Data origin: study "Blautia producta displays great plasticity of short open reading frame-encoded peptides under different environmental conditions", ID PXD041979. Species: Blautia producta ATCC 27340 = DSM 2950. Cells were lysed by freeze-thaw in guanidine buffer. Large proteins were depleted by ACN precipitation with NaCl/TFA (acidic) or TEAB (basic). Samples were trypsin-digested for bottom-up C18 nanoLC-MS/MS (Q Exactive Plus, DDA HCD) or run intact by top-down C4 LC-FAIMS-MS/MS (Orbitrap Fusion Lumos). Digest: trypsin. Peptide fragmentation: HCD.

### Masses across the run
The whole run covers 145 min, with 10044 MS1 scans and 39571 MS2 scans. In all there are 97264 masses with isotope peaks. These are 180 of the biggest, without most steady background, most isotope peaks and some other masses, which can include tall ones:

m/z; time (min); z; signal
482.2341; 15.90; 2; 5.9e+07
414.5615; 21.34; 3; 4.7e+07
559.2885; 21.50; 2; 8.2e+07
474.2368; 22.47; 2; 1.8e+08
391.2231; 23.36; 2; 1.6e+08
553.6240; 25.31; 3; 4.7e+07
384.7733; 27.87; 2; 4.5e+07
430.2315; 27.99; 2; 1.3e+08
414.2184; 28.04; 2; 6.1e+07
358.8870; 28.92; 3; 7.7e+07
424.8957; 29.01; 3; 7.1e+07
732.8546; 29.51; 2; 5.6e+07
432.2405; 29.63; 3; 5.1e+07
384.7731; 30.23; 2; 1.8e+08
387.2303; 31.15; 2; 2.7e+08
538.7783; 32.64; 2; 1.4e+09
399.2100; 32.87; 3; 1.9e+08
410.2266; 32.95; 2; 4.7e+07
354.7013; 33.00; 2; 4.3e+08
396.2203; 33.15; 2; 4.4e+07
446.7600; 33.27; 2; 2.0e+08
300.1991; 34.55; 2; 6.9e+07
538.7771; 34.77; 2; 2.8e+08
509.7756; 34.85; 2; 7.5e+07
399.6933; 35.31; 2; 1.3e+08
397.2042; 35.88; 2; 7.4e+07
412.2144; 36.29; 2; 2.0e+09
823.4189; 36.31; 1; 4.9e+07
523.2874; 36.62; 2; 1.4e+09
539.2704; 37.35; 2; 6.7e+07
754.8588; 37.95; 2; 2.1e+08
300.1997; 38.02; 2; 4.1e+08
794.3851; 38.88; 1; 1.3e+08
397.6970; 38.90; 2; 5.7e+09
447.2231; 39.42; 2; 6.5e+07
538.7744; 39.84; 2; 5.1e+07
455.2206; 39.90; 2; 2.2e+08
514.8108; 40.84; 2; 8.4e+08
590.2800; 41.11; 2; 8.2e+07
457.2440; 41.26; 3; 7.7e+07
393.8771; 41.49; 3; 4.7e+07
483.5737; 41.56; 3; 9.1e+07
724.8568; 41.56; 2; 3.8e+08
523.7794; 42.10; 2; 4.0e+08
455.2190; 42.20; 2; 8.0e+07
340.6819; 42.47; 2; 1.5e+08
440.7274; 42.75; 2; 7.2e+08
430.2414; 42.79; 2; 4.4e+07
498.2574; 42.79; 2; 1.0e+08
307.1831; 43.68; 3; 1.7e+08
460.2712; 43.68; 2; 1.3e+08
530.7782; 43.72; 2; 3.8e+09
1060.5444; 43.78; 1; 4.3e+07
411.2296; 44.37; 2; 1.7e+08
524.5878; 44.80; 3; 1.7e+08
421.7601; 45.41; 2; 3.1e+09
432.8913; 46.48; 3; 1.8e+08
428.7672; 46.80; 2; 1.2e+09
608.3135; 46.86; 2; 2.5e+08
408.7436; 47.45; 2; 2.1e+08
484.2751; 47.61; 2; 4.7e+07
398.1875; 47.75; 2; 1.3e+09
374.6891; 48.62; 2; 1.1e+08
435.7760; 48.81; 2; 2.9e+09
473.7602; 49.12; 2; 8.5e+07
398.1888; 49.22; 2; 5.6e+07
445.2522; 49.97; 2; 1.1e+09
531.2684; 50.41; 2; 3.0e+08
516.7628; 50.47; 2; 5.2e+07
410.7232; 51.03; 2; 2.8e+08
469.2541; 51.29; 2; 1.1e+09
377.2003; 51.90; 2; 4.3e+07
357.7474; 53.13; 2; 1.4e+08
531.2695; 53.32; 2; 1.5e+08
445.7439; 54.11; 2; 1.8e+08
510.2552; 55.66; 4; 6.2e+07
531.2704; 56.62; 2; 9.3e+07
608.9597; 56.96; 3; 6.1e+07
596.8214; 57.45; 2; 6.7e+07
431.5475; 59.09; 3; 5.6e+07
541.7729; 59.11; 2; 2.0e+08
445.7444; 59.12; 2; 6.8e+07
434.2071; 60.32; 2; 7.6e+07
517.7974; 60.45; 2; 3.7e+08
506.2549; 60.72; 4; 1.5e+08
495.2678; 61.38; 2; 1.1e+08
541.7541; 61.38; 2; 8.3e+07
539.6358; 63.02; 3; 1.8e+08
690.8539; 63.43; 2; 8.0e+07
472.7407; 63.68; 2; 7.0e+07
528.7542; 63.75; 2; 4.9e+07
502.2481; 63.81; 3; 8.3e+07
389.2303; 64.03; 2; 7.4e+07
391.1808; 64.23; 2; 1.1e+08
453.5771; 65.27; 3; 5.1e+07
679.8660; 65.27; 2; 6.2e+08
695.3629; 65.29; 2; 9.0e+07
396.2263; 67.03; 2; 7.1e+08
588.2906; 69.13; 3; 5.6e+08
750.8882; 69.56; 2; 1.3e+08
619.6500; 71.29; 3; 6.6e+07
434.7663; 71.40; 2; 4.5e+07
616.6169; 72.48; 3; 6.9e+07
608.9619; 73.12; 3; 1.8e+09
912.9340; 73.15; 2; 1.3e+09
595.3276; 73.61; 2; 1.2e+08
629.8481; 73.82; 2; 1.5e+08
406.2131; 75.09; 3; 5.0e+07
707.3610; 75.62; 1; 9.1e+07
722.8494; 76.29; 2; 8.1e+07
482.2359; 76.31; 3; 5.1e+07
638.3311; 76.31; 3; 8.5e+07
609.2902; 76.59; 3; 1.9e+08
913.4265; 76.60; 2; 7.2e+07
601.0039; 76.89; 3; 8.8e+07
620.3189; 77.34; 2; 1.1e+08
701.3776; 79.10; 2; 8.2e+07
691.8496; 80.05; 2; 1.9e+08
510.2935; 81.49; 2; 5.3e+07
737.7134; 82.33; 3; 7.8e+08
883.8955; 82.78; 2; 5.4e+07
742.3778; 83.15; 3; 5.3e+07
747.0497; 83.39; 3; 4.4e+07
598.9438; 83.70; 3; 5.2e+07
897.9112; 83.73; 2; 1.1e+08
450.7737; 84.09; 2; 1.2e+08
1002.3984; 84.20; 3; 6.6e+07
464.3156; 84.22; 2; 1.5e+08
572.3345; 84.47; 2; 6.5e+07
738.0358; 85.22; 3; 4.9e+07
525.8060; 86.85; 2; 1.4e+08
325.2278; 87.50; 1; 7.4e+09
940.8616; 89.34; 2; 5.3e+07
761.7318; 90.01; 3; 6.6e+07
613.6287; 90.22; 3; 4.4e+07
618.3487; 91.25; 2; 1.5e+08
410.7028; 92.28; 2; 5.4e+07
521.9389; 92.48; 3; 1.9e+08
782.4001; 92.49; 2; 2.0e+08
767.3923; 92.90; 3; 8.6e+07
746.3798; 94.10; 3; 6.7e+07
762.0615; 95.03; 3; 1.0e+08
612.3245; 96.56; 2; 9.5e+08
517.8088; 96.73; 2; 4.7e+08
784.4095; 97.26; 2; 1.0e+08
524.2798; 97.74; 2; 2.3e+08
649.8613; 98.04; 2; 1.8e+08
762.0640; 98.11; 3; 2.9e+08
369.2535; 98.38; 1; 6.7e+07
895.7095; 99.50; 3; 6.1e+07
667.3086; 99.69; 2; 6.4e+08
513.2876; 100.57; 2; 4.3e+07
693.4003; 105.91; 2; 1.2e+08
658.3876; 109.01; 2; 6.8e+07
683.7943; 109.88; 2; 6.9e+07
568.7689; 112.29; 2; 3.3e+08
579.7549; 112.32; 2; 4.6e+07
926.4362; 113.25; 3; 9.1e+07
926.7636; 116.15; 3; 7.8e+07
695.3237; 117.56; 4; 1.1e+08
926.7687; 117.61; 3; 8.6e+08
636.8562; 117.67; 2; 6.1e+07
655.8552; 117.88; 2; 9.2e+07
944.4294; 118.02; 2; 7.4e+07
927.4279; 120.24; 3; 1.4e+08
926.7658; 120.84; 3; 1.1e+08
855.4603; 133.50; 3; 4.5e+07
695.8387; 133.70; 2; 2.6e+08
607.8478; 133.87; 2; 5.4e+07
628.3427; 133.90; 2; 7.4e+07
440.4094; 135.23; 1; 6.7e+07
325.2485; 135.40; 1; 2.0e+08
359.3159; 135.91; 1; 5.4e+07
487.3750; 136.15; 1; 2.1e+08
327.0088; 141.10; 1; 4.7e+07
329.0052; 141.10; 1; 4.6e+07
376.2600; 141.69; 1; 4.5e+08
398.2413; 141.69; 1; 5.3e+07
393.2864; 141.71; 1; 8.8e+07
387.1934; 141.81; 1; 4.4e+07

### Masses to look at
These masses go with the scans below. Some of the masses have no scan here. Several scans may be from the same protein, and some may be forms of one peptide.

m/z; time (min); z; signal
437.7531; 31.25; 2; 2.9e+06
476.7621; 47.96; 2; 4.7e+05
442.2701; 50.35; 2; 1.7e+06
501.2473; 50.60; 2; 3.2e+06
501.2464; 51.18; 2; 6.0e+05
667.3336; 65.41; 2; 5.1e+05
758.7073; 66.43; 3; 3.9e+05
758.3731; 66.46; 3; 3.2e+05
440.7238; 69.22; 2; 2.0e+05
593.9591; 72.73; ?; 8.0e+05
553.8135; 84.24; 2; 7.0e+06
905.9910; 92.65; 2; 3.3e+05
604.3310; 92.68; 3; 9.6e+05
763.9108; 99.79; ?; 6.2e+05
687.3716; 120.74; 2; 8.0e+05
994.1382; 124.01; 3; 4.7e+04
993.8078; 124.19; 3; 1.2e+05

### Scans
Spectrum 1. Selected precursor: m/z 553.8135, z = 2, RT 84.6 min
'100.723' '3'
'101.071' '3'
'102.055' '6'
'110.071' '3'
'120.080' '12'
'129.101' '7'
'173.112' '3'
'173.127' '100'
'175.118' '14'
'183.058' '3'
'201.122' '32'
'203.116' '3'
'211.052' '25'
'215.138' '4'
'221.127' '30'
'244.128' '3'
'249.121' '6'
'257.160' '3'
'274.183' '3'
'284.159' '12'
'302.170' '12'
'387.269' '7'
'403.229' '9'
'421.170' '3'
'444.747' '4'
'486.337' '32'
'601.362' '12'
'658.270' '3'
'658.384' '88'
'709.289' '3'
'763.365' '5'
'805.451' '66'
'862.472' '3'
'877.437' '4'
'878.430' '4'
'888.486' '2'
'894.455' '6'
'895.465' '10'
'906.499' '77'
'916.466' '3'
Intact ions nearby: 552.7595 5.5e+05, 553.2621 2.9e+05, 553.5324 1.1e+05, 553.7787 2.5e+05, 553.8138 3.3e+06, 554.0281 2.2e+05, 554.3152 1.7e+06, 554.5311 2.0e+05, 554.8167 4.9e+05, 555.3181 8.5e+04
Shortlist:
#1 SLTFGDVIVR - confident, 99%
Source protein: Phosphate propanoyltransferase (GXM18_13190, A0ABX6JC79)
Peak annotations:
- 175.118: y1
- 274.183: y2
- 387.269: y3
- 486.337: y4
- 601.362: y5
- 658.384: y6
- 805.451: y7
- 403.229: y7^2+
- 906.499: y8
- 201.122: b2
- 302.170: b3
- 257.160: y2-NH3
- 888.486: y8-H2O
- 444.747: y8-H2O^2+
- 284.159: b3-H2O
- 173.127: a2
- 215.138: int LT
- 221.127: int TF-CO
- 249.121: int TF
- 421.170: int TFGD
- 120.080: imm F

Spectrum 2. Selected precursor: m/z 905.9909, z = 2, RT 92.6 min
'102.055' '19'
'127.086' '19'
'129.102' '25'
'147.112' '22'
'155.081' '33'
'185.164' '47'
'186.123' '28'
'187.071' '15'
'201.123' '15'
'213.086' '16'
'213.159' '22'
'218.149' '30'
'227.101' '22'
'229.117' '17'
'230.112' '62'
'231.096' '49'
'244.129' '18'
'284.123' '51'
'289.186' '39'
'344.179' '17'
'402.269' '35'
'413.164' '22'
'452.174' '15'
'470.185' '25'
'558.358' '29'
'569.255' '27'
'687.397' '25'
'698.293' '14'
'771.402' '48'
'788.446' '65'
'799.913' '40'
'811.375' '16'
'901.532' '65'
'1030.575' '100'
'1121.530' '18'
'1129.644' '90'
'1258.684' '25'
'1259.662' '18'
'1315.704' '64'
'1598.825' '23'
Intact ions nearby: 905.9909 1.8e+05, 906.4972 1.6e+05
Shortlist:
#1 LVGPEGEVELTEGVIAAK - confident, 99%
Source protein: Phosphate propanoyltransferase (GXM18_13190, A0ABX6JC79)
Peak annotations:
- 147.112: y1
- 218.149: y2
- 289.186: y3
- 402.269: y4
- 558.358: y6
- 687.397: y7
- 788.446: y8
- 901.532: y9
- 1030.575: y10
- 1129.644: y11
- 1258.684: y12
- 1315.704: y13
- 771.402: y15^2+
- 1598.825: y16
- 799.913: y16^2+
- 213.159: b2
- 129.102: y1-H2O
- 201.123: y2-NH3
- 185.164: a2
- 127.086: int GP-CO
- 155.081: int GP
- 187.071: int EG
- 213.086: int TE-H2O
- 227.101: int PE
- 229.117: int EV
- 231.096: int TE
- 284.123: int GPE
- 344.179: int ELT
- 413.164: int PEGE
- 102.055: imm E

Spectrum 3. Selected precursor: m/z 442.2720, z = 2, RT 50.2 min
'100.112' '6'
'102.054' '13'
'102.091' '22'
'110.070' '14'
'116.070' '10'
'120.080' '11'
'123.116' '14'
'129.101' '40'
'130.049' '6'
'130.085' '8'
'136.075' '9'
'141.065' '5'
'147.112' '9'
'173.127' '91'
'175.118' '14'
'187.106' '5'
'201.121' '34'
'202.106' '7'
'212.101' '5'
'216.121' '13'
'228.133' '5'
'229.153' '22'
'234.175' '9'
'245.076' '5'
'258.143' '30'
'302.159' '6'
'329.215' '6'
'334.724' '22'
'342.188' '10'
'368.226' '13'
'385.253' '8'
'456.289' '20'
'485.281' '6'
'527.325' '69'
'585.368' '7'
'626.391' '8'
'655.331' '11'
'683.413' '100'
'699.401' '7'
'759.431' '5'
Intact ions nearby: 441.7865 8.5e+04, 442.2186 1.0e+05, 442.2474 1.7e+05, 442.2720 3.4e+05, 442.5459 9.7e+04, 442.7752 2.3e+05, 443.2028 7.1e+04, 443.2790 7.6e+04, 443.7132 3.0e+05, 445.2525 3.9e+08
Shortlist:
#1 SLGVAAPIR - confident, 99%
Source protein: Phosphate propanoyltransferase (GXM18_13190, A0ABX6JC79)
Peak annotations:
- 175.118: y1
- 385.253: y3
- 456.289: y4
- 527.325: y5
- 626.391: y6
- 683.413: y7
- 201.121: b2
- 258.143: b3
- 368.226: y3-NH3
- 173.127: a2
- 228.133: int GVA

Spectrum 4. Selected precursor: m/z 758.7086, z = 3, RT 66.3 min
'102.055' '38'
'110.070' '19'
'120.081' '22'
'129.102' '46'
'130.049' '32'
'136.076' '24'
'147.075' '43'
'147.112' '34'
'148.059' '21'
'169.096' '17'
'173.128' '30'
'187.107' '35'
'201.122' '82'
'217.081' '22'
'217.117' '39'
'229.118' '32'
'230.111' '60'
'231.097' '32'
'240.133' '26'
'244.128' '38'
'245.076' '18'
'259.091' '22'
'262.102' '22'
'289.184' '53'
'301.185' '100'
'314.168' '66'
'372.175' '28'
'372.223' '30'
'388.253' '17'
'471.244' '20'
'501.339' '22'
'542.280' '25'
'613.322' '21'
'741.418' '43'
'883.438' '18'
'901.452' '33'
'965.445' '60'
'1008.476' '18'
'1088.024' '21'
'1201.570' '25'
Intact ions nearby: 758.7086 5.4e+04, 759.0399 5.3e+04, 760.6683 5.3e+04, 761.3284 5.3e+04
Shortlist:
#1 VSASYATAAHIDTDEANALAPGK with an M+1 precursor - probable, 90%
Source protein: Phosphate propanoyltransferase (GXM18_13190, A0ABX6JC79)
Peak annotations:
- 147.112: y1
- 301.185: y3
- 372.223: y4
- 741.418: y8
- 1201.570: y12
- 883.438: y18^2+
- 1008.476: y20^2+
- 187.107: b2
- 129.102: y1-H2O
- 169.096: b2-H2O
- 240.133: b3-H2O
- 244.128: int ATA
- 102.055: imm E
- 110.070: imm H
- 136.076: imm Y

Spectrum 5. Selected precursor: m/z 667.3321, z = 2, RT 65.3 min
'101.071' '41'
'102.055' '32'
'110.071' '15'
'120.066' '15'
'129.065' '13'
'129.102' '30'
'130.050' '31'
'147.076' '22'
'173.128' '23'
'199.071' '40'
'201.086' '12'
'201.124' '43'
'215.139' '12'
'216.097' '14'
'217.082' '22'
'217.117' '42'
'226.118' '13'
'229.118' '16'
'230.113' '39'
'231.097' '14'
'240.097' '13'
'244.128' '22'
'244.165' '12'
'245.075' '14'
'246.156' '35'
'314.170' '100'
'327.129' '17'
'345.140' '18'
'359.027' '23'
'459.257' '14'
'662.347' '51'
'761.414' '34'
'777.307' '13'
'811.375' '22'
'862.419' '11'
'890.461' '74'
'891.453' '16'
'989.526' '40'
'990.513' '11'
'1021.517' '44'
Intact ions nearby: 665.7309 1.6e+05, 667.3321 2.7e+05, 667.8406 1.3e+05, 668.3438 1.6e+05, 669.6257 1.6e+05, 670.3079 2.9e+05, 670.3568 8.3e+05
Shortlist:
#1 DTQVEVSLTDAR - confident, 99%
Source protein: Phosphate propanoyltransferase (GXM18_13190, A0ABX6JC79)
Peak annotations:
- 246.156: y2
- 662.347: y6
- 761.414: y7
- 890.461: y8
- 989.526: y9
- 217.082: b2
- 345.140: b3
- 199.071: b2-H2O
- 327.129: b3-H2O
- 101.071: imm Q
- 102.055: imm E

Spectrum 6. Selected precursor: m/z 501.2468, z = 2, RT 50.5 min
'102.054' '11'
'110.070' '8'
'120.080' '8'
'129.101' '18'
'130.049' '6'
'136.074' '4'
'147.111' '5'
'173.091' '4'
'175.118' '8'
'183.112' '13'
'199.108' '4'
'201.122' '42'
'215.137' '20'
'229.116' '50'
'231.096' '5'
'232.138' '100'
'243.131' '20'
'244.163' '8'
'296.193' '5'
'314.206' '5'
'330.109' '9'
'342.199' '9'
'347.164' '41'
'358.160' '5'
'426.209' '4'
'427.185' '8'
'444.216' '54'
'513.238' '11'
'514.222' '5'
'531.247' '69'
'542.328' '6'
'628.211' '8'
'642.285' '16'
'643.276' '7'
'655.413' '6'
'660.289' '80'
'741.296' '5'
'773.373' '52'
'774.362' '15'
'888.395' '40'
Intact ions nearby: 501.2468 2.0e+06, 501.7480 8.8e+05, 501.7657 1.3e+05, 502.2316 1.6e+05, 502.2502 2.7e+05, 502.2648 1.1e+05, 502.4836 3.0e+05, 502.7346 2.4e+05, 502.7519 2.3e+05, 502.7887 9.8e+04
Shortlist:
#1 LDIESPN[Deamidated]GR - confident, 98%
Source protein: Phosphate propanoyltransferase (GXM18_13190, A0ABX6JC79)
Peak annotations:
- 175.118: y1
- 232.138: y2
- 347.164: y3
- 444.216: y4
- 531.247: y5
- 660.289: y6
- 773.373: y7
- 888.395: y8
- 229.116: b2
- 342.199: b3
- 426.209: y4-H2O
- 427.185: y4-NH3
- 513.238: y5-H2O
- 514.222: y5-NH3
- 642.285: y6-H2O
- 201.122: a2
- 314.206: a3
- 215.137: int IE-CO
- 243.131: int IE
- 358.160: int DIE
- 102.054: imm E

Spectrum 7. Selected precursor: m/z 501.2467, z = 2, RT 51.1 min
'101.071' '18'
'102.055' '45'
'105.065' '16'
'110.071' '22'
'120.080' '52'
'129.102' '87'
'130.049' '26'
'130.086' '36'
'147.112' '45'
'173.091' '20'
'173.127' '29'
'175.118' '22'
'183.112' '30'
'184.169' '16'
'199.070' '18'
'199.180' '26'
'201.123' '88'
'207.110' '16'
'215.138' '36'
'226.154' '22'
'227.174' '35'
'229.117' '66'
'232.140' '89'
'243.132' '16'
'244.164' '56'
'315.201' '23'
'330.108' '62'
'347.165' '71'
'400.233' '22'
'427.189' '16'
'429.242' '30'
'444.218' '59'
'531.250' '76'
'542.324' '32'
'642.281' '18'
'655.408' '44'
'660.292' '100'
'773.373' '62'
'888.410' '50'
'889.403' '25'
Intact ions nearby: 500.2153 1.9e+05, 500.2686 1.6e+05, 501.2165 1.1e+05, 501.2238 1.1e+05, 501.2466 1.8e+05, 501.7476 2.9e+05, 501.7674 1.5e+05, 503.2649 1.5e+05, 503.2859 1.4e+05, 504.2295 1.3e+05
Same precursor as scan 6. The peaks in common include that scan's y1, y2, y3, y4, y5, y6, y7 and y8.
Shortlist:
#1 LDIESPN[Deamidated]GR - confident, 98%
Source protein: Phosphate propanoyltransferase (GXM18_13190, A0ABX6JC79)
Peak annotations:
- 175.118: y1
- 232.140: y2
- 347.165: y3
- 444.218: y4
- 531.250: y5
- 660.292: y6
- 773.373: y7
- 888.410: y8
- 229.117: b2
- 427.189: y4-NH3
- 642.281: y6-H2O
- 201.123: a2
- 215.138: int IE-CO
- 243.132: int IE
- 102.055: imm E

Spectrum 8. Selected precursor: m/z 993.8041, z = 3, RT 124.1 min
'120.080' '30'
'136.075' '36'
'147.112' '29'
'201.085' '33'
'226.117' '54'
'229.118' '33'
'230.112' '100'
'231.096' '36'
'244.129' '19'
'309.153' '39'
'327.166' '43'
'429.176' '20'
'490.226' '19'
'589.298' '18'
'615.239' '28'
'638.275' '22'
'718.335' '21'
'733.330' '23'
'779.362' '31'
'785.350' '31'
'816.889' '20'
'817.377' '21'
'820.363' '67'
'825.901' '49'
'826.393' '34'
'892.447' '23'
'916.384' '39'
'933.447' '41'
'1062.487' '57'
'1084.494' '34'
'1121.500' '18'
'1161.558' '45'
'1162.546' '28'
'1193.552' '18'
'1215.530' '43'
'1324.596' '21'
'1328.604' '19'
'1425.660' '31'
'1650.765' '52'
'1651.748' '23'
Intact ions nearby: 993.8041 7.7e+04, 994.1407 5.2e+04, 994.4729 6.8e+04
Shortlist:
#1 EGIPMAEADVAMIPQTYVELSDEQDVK with an M+1 precursor - probable, 90%
Source protein: Probable transcriptional regulatory protein GXM18_04010 (GXM18_04010, A0ABX6J3S5)
Peak annotations:
- 147.112: y1
- 733.330: y6
- 820.363: y7
- 933.447: y8
- 1062.487: y9
- 1161.558: y10
- 1650.765: y14
- 825.901: y14^2+
- 1084.494: b11
- 1215.530: b12
- 1328.604: b13
- 1425.660: b14
- 816.889: y14-H2O^2+
- 817.377: y14-NH3^2+
- 201.085: int AE
- 226.117: int PQ
- 229.118: int VE
- 230.112: int QT
- 309.153: int PQT-H2O
- 327.166: int PQT
- 429.176: int PMAE
- 490.226: int PQTY
- 589.298: int PQTYV
- 615.239: int PMAEAD
- 718.335: int PQTYVE
- 136.075: imm Y

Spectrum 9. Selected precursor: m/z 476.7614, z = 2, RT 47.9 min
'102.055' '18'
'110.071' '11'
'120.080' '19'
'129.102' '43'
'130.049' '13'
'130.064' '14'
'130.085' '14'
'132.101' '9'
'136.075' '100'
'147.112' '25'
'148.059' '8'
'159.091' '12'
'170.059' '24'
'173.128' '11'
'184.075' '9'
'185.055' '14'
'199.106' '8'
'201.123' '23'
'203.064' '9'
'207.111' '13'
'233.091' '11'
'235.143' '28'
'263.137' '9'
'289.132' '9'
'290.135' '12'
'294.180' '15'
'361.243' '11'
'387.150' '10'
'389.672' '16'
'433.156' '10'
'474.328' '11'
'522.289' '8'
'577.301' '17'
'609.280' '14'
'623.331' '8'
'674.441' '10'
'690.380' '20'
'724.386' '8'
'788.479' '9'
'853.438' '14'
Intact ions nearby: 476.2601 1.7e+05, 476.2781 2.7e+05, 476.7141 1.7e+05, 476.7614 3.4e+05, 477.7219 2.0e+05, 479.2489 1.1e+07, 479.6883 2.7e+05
Shortlist:
#1 VYITPTMK - likely, 80%
#2 something unlisted - unlikely, 20%
Source protein: Putative N-acetylmannosamine-6-phosphate 2-epimerase (nanE, A0ABX6J9F2), if the peptide is right
Peak annotations:
- 147.112: y1
- 577.301: y5
- 690.380: y6
- 853.438: y7
- 263.137: b2
- 129.102: y1-H2O
- 130.085: y1-NH3
- 235.143: a2
- 136.075: imm Y
Probably mixed in: YNTVILTK (2+, m/z 476.28): y3 361.243, y4 474.328, y6 674.441, y7 788.479

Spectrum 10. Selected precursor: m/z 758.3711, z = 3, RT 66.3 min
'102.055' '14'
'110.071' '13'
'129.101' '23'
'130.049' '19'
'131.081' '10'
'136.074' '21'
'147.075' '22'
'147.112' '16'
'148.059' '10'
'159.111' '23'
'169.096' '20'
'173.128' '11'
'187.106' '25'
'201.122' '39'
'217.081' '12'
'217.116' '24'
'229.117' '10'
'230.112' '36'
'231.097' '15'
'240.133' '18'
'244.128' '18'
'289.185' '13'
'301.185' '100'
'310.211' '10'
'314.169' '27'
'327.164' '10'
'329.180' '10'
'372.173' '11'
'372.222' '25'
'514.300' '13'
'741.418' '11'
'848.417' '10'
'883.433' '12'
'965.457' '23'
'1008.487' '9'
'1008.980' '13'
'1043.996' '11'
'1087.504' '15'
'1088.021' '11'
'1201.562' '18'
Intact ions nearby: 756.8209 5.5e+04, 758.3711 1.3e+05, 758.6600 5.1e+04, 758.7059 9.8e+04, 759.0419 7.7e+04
Shortlist:
#1 VSASYATAAHIDTDEANALAPGK - probable, 90%
Source protein: Phosphate propanoyltransferase (GXM18_13190, A0ABX6JC79)
Peak annotations:
- 147.112: y1
- 301.185: y3
- 372.222: y4
- 741.418: y8
- 1201.562: y12
- 883.433: y18^2+
- 1008.487: y20^2+
- 1043.996: y21^2+
- 1087.504: y22^2+
- 187.106: b2
- 129.101: y1-H2O
- 169.096: b2-H2O
- 240.133: b3-H2O
- 327.164: b4-H2O
- 159.111: a2
- 201.122: int ID-CO
- 217.081: int DT
- 229.117: int ID
- 244.128: int ATA
- 102.055: imm E
- 110.071: imm H
- 136.074: imm Y
- 1008.980: y20^2+ M+1

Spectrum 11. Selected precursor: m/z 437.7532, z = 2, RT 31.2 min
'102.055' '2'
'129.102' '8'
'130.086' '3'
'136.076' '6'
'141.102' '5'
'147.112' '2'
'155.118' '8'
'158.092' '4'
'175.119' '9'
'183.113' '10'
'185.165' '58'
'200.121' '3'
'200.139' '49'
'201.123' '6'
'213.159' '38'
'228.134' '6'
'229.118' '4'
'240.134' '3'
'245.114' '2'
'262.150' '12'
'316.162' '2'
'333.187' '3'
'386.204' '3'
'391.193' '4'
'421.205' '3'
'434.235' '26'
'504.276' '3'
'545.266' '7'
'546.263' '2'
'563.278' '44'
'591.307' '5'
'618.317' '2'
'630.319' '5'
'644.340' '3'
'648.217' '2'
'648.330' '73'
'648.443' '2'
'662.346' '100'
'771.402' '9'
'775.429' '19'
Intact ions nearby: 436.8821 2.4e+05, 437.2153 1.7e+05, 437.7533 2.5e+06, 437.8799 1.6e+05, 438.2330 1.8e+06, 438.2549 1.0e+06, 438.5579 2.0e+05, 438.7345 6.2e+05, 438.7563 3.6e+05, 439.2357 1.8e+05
Shortlist:
#1 VLVETSAR - confident, 99%
Source protein: Phosphate propanoyltransferase (GXM18_13190, A0ABX6JC79)
Peak annotations:
- 175.119: y1
- 333.187: y3
- 434.235: y4
- 563.278: y5
- 662.346: y6
- 775.429: y7
- 213.159: b2
- 158.092: y1-NH3
- 316.162: y3-NH3
- 545.266: y5-H2O
- 644.340: y6-H2O
- 185.165: a2
- 201.123: int VE-CO
- 229.118: int VE
- 102.055: imm E
Probably mixed in: NIGSIESR (2+, m/z 438.23): b2 228.134, y2 262.150, y3 391.193, y4 504.276, y5 591.307, y6 648.330

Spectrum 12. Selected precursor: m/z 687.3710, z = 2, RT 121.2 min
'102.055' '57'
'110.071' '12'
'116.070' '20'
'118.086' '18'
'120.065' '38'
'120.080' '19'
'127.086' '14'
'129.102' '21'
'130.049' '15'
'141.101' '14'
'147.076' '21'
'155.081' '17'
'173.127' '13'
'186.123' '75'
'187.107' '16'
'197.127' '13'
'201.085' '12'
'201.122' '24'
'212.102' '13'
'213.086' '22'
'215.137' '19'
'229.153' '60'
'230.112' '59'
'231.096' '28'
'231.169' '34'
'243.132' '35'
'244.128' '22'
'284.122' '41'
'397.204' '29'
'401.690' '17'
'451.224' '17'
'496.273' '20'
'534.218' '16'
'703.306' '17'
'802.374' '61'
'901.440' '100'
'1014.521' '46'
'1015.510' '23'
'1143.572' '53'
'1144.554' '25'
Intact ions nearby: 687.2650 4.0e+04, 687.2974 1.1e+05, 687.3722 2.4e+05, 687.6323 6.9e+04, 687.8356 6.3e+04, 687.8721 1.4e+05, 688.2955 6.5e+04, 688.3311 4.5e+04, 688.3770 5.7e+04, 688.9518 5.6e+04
Shortlist:
#1 KGDAAMEVVLELV - confident, 99%
Source protein: Large ribosomal subunit protein bL17 (rplQ, A0ABX6JBS9)
Peak annotations:
- 118.086: y1
- 231.169: y2
- 186.123: b2
- 703.306: b7
- 802.374: b8
- 401.690: b8^2+
- 901.440: b9
- 451.224: b9^2+
- 1014.521: b10
- 1143.572: b11
- 284.122: b3-NH3
- 215.137: int LE-CO
- 243.132: int LE
- 102.055: imm E

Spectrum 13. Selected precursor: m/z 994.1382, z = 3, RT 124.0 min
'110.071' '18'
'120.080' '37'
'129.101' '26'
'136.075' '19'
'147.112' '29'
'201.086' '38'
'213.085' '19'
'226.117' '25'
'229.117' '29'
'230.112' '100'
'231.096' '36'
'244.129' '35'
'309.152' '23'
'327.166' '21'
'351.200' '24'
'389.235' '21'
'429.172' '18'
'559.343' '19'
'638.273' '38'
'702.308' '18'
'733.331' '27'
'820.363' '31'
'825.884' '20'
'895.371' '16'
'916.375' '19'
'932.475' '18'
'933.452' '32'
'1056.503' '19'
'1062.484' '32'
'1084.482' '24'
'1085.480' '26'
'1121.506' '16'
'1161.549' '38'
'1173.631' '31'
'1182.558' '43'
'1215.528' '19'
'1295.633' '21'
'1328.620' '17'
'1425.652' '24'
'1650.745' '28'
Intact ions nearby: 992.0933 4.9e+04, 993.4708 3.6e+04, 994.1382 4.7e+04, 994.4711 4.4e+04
Shortlist:
#1 EGIPMAEADVAMIPQTYVELSDEQDVK with an M+2 precursor - probable, 90%
Source protein: Probable transcriptional regulatory protein GXM18_04010 (GXM18_04010, A0ABX6J3S5)
Peak annotations:
- 147.112: y1
- 733.331: y6
- 820.363: y7
- 933.452: y8
- 1062.484: y9
- 1161.549: y10
- 1650.745: y14
- 825.884: y14^2+
- 1084.482: b11
- 1215.528: b12
- 1328.620: b13
- 1425.652: b14
- 129.101: y1-H2O
- 309.152: int PQT-H2O
- 327.166: int PQT
- 136.075: imm Y
- 1085.480: b11 M+1

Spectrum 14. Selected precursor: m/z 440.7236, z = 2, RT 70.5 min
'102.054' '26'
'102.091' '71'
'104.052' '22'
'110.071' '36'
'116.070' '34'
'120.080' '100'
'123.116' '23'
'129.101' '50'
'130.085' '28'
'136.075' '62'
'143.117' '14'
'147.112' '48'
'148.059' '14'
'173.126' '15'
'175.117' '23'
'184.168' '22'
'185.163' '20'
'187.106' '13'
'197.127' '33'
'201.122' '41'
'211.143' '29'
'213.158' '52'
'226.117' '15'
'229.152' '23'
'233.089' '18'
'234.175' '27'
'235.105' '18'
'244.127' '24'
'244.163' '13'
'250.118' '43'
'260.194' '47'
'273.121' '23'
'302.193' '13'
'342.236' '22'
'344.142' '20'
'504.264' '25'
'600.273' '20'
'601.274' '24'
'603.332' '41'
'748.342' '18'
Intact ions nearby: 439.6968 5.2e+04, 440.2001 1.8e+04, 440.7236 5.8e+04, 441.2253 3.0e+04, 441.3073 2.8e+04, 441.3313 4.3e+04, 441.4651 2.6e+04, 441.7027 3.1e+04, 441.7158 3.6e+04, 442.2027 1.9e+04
Shortlist:
#1 NYVEDLK - likely, 75%
#2 something unlisted - unlikely, 25%
Source protein: Large ribosomal subunit protein uL29 (rpmC, A0ABX6JFJ2), if the peptide is right
Peak annotations:
- 147.112: y1
- 260.194: y2
- 504.264: y4
- 603.332: y5
- 129.101: y1-H2O
- 130.085: y1-NH3
- 244.127: y4-NH3^2+
- 250.118: a2
- 102.054: imm E
- 136.075: imm Y

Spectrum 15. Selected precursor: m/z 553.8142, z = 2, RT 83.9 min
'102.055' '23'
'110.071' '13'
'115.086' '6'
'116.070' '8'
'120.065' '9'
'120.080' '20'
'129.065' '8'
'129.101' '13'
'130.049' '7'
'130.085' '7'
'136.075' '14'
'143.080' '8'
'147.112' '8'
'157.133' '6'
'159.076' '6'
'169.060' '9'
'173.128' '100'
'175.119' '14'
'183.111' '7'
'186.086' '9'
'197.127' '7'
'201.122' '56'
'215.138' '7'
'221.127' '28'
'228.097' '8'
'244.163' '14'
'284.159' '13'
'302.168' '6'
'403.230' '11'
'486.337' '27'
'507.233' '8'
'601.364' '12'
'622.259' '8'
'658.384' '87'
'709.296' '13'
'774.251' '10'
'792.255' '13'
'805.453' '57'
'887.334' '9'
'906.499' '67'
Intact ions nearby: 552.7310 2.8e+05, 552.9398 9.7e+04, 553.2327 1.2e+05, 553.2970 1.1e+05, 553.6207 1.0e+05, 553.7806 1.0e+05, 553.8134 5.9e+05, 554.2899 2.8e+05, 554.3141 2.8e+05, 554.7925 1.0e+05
Same precursor as scan 1. Shared peaks include scan 1's b3, y1, y4, y5, y6, y7, y7^2+ and y8.
Shortlist:
#1 SLTFGDVIVR - confident, 99%
Source protein: Phosphate propanoyltransferase (GXM18_13190, A0ABX6JC79)
Peak annotations:
- 175.119: y1
- 486.337: y4
- 601.364: y5
- 658.384: y6
- 805.453: y7
- 403.230: y7^2+
- 906.499: y8
- 201.122: b2
- 302.168: b3
- 183.111: b2-H2O
- 284.159: b3-H2O
- 173.128: a2
- 197.127: int LT-H2O
- 215.138: int LT
- 120.080: imm F

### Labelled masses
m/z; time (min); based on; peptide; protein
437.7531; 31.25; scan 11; VLVETSAR; Phosphate propanoyltransferase (A0ABX6JC79)
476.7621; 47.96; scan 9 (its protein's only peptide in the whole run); VYITPTMK (uncertain); nanE, if the peptide is right (rests on one peptide)
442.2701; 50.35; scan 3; SLGVAAPIR; Phosphate propanoyltransferase (A0ABX6JC79)
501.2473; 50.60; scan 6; LDIESPN[Deamidated]GR; Phosphate propanoyltransferase (A0ABX6JC79)
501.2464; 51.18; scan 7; LDIESPN[Deamidated]GR; Phosphate propanoyltransferase (A0ABX6JC79)
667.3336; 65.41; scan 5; DTQVEVSLTDAR; Phosphate propanoyltransferase (A0ABX6JC79)
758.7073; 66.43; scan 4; VSASYATAAHIDTDEANALAPGK with an M+1 precursor; Phosphate propanoyltransferase (A0ABX6JC79)
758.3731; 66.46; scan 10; VSASYATAAHIDTDEANALAPGK; Phosphate propanoyltransferase (A0ABX6JC79)
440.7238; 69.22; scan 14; NYVEDLK (uncertain); rpmC, if the peptide is right
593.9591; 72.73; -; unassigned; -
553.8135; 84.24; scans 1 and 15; SLTFGDVIVR; Phosphate propanoyltransferase (A0ABX6JC79)
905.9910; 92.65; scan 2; LVGPEGEVELTEGVIAAK; Phosphate propanoyltransferase (A0ABX6JC79)
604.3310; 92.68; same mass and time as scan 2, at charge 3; LVGPEGEVELTEGVIAAK; Phosphate propanoyltransferase (A0ABX6JC79)
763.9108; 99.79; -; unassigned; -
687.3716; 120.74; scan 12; KGDAAMEVVLELV; rplQ
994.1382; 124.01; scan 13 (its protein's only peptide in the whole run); EGIPMAEADVAMIPQTYVELSDEQDVK with an M+2 precursor; Probable transcriptional regulatory protein GXM18_04010 (A0ABX6J3S5) (rests on one peptide)
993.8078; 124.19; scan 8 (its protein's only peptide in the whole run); EGIPMAEADVAMIPQTYVELSDEQDVK with an M+1 precursor; Probable transcriptional regulatory protein GXM18_04010 (A0ABX6J3S5) (rests on one peptide)

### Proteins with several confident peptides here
- Scans 1, 2, 3, 4, 5, 6, 7, 10, 11 and 15: 7 peptides of Phosphate propanoyltransferase (GXM18_13190, A0ABX6JC79). These scans cover residues 3-10, 67-87, 100-117 and 140-181 of its 189 residues.